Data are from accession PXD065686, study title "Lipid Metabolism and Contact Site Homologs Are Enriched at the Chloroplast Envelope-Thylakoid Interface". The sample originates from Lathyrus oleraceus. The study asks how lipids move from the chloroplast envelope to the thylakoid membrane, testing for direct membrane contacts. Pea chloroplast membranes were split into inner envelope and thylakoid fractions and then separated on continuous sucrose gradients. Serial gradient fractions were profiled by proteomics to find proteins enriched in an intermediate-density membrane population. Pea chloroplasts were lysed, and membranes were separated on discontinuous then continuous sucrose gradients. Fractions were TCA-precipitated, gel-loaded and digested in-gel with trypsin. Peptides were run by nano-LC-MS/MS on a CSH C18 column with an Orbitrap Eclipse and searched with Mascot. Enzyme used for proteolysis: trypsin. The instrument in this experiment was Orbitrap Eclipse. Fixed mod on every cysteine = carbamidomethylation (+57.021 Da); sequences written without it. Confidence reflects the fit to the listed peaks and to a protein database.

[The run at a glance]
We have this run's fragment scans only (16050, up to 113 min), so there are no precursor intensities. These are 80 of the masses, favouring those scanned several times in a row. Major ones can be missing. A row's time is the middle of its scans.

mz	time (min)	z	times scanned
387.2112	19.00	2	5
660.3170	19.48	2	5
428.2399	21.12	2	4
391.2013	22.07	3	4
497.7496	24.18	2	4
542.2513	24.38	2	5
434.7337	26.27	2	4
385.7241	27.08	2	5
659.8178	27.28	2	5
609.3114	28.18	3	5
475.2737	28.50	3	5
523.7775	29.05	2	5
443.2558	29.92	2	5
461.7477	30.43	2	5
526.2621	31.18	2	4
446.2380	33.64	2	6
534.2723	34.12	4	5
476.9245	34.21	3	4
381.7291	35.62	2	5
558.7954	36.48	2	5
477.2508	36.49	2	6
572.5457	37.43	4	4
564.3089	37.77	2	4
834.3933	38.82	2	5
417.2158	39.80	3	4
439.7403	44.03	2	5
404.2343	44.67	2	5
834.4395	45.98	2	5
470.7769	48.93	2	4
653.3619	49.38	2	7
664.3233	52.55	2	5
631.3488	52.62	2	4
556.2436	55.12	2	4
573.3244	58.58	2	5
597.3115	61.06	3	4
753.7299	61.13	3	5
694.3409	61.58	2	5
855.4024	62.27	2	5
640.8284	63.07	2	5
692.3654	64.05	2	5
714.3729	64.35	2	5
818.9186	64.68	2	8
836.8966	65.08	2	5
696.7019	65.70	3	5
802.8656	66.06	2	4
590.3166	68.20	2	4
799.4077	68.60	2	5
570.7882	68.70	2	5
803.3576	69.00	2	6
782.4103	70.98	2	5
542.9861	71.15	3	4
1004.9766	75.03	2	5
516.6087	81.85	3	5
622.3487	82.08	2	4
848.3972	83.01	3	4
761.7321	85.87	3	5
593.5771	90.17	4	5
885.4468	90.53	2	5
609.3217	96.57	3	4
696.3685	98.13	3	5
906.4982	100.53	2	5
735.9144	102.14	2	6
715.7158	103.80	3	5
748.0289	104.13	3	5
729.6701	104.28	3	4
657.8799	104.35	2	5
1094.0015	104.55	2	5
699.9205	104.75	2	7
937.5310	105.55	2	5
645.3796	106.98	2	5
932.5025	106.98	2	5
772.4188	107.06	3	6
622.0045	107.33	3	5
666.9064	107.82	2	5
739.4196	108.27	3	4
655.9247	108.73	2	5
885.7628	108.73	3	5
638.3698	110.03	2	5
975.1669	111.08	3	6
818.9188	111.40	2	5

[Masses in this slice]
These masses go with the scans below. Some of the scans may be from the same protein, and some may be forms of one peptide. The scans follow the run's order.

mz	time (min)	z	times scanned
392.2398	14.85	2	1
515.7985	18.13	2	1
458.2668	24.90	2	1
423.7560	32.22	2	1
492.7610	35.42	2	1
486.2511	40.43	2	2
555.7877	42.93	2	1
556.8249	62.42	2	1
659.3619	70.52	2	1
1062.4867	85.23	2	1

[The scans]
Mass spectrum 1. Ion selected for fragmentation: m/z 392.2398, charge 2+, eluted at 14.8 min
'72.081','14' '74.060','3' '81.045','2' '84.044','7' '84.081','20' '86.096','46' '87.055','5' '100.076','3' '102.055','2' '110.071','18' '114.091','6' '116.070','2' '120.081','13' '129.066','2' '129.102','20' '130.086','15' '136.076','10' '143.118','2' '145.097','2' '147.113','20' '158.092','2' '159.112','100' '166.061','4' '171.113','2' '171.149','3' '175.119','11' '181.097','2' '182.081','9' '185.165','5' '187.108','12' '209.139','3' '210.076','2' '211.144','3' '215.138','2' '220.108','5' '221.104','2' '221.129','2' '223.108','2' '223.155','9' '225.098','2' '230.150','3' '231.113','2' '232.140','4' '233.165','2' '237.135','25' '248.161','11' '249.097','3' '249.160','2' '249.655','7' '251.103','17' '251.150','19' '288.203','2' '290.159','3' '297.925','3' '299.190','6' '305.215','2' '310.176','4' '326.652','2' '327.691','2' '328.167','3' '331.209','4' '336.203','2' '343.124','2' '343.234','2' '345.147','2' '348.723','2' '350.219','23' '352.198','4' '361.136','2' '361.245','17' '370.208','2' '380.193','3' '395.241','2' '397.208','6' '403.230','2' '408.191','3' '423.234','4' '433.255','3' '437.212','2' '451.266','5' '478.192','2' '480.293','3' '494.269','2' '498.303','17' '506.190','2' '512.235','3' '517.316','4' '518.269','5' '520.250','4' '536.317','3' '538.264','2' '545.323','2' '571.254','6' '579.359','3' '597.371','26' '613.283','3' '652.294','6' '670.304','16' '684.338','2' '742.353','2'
Putative IDs: {"SVVHLTK": "99%"}
What each peak is: a2 159.112 | L/I immonium 86.096 | y5 597.371 | int. VH 237.135 | int. VHL 350.219 | y1-18 129.102 | K-17 immonium 84.081 | y1 147.113 | int. HL 251.150 | H immonium 110.071 | y4 498.303 | y3 361.245 | y1-17 130.086 | V immonium 72.081 | b2 187.108 | y2 248.161 | int. HL-28 223.155 | y4^2 249.655 | y5^2 299.190 | int. VHLT 451.266 | b4 423.234 | int. HLT 352.198 | y4-18 480.293 | int. VH-28 209.139 | y5-18 579.359 | y2-18 230.150 | b5 536.317 | T immonium 74.060 | a4 395.241 | y6^2 348.723 | int. VVH 336.203 | int. LT 215.138 | y3-18 343.234

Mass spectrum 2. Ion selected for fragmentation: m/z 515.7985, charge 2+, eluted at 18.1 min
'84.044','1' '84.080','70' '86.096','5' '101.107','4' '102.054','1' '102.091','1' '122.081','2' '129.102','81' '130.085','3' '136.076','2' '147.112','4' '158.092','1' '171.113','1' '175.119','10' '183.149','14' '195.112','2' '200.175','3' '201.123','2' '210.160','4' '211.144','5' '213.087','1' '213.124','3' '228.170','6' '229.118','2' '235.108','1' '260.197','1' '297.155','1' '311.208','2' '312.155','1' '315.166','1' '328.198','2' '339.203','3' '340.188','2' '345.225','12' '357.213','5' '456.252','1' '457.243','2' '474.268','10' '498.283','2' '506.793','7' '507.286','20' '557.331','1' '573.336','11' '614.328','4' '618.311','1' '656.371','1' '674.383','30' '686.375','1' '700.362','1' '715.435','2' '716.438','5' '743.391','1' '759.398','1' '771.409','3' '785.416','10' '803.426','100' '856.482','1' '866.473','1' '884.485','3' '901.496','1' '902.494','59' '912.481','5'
Putative IDs: {"KVETVEGLR": "99%"}
What each peak is: y7 803.426 | K-17 immonium 84.080 | y8 902.494 | y6 674.383 | parent-17^2 507.286 | y3 345.225 | y5 573.336 | y1 175.119 | y4 474.268 | y7-18 785.416 | parent-18^2 506.793 | b2 228.170 | L/I immonium 86.096 | b2-17 211.144 | b3 357.213 | b2-18 210.160 | a1 101.107 | y8-18 884.485 | b3-18 339.203 | a2 200.175 | y4-17 457.243 | int. TV 201.123 | int. VE 229.118 | b3-17 340.188 | y3-17 328.198 | b8 856.482 | int. GL 171.113 | y6-18 656.371 | E-18 immonium 84.044 | y1-17 158.092 | E immonium 102.054 | y4-18 456.252 | b5 557.331 | b6 686.375 | b7 743.391

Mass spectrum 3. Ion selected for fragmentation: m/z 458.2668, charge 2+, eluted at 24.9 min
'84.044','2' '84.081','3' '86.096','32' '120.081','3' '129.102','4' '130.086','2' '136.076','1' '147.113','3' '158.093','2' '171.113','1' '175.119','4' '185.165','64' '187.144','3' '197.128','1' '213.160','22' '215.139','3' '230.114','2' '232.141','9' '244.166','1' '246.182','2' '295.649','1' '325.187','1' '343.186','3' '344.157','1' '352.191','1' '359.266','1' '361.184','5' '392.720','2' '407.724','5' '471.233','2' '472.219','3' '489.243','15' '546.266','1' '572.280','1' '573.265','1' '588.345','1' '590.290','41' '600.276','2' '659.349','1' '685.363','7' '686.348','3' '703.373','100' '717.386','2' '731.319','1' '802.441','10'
Putative IDs: {"LVLTQEGR": "99%"}
What each peak is: y6 703.373 | a2 185.165 | y5 590.290 | L/I immonium 86.096 | b2 213.160 | y4 489.243 | y7 802.441 | y2 232.141 | y6-18 685.363 | y3 361.184 | y1 175.119 | int. LT-28 187.144 | int. LT 215.139 | y4-17 472.219 | y6-18^2 343.186 | y6-17 686.348 | y7-18^2 392.720 | E-18 immonium 84.044 | y1-17 158.093 | y4-18 471.233 | int. TQ 230.114 | y5^2 295.649 | y5-18 572.280 | y6^2 352.191 | y5-17 573.265 | int. LT-18 197.128 | y3-17 344.157

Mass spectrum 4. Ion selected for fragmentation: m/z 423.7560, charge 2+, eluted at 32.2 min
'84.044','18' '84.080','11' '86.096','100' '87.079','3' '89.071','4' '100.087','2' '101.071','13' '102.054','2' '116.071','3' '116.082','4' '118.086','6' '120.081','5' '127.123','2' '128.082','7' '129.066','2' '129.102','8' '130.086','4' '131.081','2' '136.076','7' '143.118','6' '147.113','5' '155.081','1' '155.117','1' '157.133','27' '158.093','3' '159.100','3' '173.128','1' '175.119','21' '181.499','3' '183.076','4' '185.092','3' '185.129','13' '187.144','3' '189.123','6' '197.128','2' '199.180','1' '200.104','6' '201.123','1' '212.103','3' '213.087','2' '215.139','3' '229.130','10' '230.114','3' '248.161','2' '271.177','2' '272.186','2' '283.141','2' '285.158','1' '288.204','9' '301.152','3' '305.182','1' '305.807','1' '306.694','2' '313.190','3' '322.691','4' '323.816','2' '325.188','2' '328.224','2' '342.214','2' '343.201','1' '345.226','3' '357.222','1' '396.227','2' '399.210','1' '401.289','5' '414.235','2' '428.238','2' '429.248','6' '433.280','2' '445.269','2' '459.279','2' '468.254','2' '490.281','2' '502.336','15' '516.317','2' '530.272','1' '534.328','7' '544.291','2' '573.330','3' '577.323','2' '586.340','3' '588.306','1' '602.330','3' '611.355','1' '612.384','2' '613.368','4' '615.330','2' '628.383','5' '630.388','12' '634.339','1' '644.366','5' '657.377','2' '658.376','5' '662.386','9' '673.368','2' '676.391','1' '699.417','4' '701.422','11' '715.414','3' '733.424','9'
Putative IDs: {"TQLAKASK": "65%", "ITGSSLIR": "10%", "other": "25%"}
More than one sequence is compatible with the scan.
What each peak is (top candidate): L/I immonium 86.096 | Q-17 immonium 84.044 | Q immonium 101.071 | K-17 immonium 84.080 | y1-18 129.102 | y1 147.113 | b6 613.368 | y1-17 130.086 | b2-18 212.103 | int. QLA 313.190 | b2 230.114 | b4-18 396.227 | b2-17 213.087 | int. AKA 271.177 | y4 433.280 | b4 414.235 | b3-18 325.188 | b3 343.201 | y3 305.182

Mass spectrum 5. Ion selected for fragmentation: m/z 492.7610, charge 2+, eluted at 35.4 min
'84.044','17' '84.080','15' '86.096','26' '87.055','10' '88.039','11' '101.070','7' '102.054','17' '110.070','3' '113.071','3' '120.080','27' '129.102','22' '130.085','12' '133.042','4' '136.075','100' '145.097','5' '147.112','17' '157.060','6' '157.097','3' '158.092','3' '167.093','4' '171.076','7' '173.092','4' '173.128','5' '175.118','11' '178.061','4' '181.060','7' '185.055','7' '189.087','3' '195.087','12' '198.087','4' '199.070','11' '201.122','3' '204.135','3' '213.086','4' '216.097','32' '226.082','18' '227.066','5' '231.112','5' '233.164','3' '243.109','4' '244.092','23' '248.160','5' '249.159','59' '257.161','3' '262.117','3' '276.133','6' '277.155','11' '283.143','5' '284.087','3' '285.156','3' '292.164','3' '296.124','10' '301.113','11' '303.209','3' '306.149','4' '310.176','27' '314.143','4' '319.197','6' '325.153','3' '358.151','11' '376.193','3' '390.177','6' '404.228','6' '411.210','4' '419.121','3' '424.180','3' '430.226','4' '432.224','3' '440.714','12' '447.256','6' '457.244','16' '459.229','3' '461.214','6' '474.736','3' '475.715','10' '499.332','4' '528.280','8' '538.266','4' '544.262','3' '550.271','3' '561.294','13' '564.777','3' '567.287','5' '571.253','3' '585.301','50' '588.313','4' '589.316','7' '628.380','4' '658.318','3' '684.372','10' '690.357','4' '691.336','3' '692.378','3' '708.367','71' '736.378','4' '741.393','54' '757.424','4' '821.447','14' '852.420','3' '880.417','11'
Putative IDs: {"YLFNQATK": "99%"}
What each peak is: Y immonium 136.075 | y6 708.367 | a2 249.159 | F immonium 120.080 | L/I immonium 86.096 | y1-18 129.102 | Q-17 immonium 84.044 | y1 147.112 | K-17 immonium 84.080 | y7 821.447 | y5 561.294 | y1-17 130.085 | b2 277.155 | N immonium 87.055 | Q immonium 101.070 | int. FNQA 461.214 | int. FNQ 390.177 | y3 319.197 | y4 447.256 | y2 248.160 | y4-17 430.226 | b4 538.266 | y6-18 690.357 | int. NQA 314.143 | y6-17 691.336
Likely interfering peptide: NEGVGAFYK [z=2] - b2 244.092 | b3 301.113 | y2 310.176 | y3 457.244 | y4 528.280 | y5 585.301 | y6 684.372 | y7 741.393

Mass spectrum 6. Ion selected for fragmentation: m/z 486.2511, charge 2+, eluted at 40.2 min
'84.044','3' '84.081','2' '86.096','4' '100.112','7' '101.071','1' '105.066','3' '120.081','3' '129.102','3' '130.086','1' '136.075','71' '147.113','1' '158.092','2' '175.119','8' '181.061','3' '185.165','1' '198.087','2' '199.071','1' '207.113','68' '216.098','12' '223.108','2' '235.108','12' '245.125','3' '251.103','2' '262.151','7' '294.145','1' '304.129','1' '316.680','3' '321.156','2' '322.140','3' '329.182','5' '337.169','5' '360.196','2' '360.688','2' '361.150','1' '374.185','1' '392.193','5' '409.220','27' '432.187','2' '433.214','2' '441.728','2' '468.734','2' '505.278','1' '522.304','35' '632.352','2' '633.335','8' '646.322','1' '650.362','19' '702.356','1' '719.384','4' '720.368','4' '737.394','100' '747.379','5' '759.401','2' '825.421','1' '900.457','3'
Putative IDs: {"AYSQIFSR": "99%"}
What each peak is: y6 737.394 | Y immonium 136.075 | a2 207.113 | y4 522.304 | y3 409.220 | y5 650.362 | b2 235.108 | int. SQ 216.098 | y5-17 633.335 | y1 175.119 | y2 262.151 | y3-17 392.193 | int. SQI 329.182 | y6-17 720.368 | y6-18 719.384 | L/I immonium 86.096 | y2-17 245.125 | F immonium 120.081 | y7 900.457 | y5-18^2 316.680 | Q-17 immonium 84.044 | b3 322.140 | int. YS-28 223.108 | y5-18 632.352 | int. YS 251.103 | y6-18^2 360.196 | y7-18^2 441.728 | y1-17 158.092 | b4-18 432.187 | y6-17^2 360.688 | int. SQ-18 198.087 | y4-17 505.278 | Q immonium 101.071 | b3-18 304.129 | a3 294.145

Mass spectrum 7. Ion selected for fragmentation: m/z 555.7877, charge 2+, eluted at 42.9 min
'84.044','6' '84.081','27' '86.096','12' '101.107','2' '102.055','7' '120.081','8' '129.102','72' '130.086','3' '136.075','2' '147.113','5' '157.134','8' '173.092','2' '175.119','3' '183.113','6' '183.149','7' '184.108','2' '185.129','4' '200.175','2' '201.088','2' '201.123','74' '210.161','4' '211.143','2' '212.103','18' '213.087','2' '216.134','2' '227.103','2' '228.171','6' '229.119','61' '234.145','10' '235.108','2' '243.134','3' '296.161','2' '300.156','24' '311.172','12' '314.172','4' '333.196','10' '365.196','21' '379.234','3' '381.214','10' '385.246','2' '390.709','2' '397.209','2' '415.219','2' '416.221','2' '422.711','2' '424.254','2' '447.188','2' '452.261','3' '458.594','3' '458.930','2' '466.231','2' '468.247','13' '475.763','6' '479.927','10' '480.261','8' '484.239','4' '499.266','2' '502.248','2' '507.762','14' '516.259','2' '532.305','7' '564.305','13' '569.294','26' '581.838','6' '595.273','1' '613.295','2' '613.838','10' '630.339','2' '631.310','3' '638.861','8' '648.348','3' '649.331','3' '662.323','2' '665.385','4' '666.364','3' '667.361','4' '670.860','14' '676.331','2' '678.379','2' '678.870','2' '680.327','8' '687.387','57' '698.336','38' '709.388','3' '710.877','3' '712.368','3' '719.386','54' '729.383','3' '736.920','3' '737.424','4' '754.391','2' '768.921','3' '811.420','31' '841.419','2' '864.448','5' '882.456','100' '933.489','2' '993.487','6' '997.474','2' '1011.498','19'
Putative IDs: {"VEALETSFSK": "99%"}
What each peak is: y8 882.456 | a2 201.123 | y1-18 129.102 | b2 229.119 | y6 698.336 | y7 811.420 | K-17 immonium 84.081 | y5 569.294 | b3 300.156 | y9 1011.498 | y4 468.247 | L/I immonium 86.096 | y2 234.145 | y3 381.214 | y6-18 680.327 | F immonium 120.081 | int. AL-28 157.134 | E immonium 102.055 | E-18 immonium 84.044 | y9-18 993.487 | y1 147.113 | y8-18 864.448 | int. AL 185.129 | int. EAL 314.172 | int. LE 243.134 | y1-17 130.086 | y2-18 216.134 | int. EA 201.088 | y7-18^2 397.209 | int. EA-28 173.092 | int. ALET 415.219 | K immonium 101.107 | int. SF 235.108 | int. EAL-18 296.161

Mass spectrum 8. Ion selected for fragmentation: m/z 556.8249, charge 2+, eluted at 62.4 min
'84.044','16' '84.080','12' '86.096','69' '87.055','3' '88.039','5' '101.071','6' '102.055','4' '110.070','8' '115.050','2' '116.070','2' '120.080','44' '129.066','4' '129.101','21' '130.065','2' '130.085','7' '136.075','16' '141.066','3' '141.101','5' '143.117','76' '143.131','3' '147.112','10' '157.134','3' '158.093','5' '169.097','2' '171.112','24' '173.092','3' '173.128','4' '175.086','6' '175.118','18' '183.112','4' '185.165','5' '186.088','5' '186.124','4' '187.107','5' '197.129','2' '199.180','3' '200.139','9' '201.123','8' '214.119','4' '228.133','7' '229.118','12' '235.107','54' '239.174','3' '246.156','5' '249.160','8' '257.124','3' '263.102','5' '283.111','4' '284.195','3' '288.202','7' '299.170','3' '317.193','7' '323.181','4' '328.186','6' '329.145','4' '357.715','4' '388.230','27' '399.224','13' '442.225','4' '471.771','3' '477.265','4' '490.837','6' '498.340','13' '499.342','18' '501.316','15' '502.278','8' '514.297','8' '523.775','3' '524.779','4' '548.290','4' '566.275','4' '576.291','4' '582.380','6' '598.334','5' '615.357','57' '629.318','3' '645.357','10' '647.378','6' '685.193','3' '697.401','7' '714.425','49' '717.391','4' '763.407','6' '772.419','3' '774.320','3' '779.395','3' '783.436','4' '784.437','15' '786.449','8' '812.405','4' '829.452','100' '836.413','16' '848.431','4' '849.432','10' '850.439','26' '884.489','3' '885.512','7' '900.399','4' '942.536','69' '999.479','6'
Putative IDs: {"AVIDVNLAAAR": "99%"}
What each peak is: y8 829.452 | a2 143.117 | L/I immonium 86.096 | y9 942.536 | y6 615.357 | y7 714.425 | y4 388.230 | b2 171.112 | y1 175.118 | y5 501.316 | b4 399.224 | int. ID 229.118 | int. NL-28 200.139 | int. ID-28 201.123 | y3 317.193 | int. NL 228.133 | y7-17 697.401 | int. VID 328.186 | y1-17 158.093 | y2 246.156 | y6-17 598.334 | D immonium 88.039 | int. VN-28 186.124 | int. DVN 329.145 | int. VN 214.119 | y7^2 357.715 | N immonium 87.055 | y9^2 471.771 | b3 284.195 | int. NLA 299.170

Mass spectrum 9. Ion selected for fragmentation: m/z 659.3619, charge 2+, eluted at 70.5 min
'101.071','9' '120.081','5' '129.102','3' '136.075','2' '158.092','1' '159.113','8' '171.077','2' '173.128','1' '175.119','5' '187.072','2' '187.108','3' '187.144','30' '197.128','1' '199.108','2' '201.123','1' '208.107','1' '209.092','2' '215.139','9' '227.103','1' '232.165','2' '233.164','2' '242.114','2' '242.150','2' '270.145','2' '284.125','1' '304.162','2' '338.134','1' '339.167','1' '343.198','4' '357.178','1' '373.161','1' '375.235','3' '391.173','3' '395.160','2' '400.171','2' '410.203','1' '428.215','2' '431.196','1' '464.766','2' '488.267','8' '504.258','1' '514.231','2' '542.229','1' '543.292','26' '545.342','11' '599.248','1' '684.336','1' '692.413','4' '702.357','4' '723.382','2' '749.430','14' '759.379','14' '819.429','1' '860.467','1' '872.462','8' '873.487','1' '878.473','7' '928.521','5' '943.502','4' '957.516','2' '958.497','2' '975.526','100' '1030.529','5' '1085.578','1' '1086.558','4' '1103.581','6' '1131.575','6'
Putative IDs: {"TLQPEGFGLTVR": "99%"}
What each peak is: y9 975.526 | a2 187.144 | y10-18^2 543.292 | y7 749.430 | y5 545.342 | Q immonium 101.071 | b2 215.139 | y9^2 488.267 | y8 878.473 | y10 1103.581 | y1 175.119 | F immonium 120.081 | y10-17 1086.558 | b3 343.198 | y6 692.413 | y3 375.235 | y9-18 957.516 | y9-17 958.497 | int. LQ 242.150 | int. PE-28 199.108 | int. PE-18 209.092 | int. EG 187.072 | int. PEG 284.125 | int. PEGF 431.196 | int. PE 227.103 | y1-17 158.092 | y10-18 1085.578 | b2-18 197.128 | int. TV 201.123 | int. TV-28 173.128 | y8-18 860.467

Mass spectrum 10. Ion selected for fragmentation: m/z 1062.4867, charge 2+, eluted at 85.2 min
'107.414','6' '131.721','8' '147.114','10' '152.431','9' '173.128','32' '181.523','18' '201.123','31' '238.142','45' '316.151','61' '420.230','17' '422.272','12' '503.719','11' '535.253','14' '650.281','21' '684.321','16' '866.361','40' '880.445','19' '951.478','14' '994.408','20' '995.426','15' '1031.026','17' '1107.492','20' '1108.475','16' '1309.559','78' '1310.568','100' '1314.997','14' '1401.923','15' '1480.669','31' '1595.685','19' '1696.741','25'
Putative IDs: {"SIDLTDGISDIQSEDDCLK": "99%"}
What each peak is: y11 iso1 1310.568 | y11 1309.559 | b3 316.151 | y7 866.361 | a2 173.128 | b2 201.123 | y5 650.281 | y9 1107.492 | y8 994.408 | y3 420.230 | b7-18 684.321 | y4 535.253 | y1 147.114

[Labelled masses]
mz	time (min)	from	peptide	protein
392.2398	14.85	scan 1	SVVHLTK	chlorophyll(ide) b reductase (A0A9D5AQL5)
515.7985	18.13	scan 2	KVETVEGLR	Uncharacterized protein (A0A9D4YN09)
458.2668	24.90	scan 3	LVLTQEGR	Methyltransferase type 11 domain-containing protein (A0A9D4Y325)
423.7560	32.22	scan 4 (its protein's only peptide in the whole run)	TQLAKASK (uncertain)	Syntaxin-22 (A0A9D5ARZ2), if the peptide is right (rests on one peptide)
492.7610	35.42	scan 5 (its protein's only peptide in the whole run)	YLFNQATK	Protein high chlorophyll fluorescent 107 (A0A9D4X9Z0) (rests on one peptide)
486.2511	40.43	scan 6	AYSQIFSR	chlorophyll(ide) b reductase (A0A9D5AQL5)
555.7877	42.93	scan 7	VEALETSFSK	CBM20 domain-containing protein (A0A9D5B621)
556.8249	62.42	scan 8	AVIDVNLAAAR	CBM20 domain-containing protein (A0A9D5B621)
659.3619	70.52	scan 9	TLQPEGFGLTVR	CBM20 domain-containing protein (A0A9D5B621)
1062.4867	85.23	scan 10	SIDLTDGISDIQSEDDCLK	CBM20 domain-containing protein (A0A9D5B621)

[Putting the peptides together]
- Scans 1 and 6: 2 peptides of chlorophyll(ide) b reductase (KIW84_044602, A0A9D5AQL5). These scans cover residues 246-252 and 334-341 of its 355 residues.
- Scans 7, 8, 9 and 10: 4 peptides of CBM20 domain-containing protein (KIW84_021965, A0A9D5B621). These scans cover residues 421-439, 589-600, 760-770 and 855-864 of its 977 residues.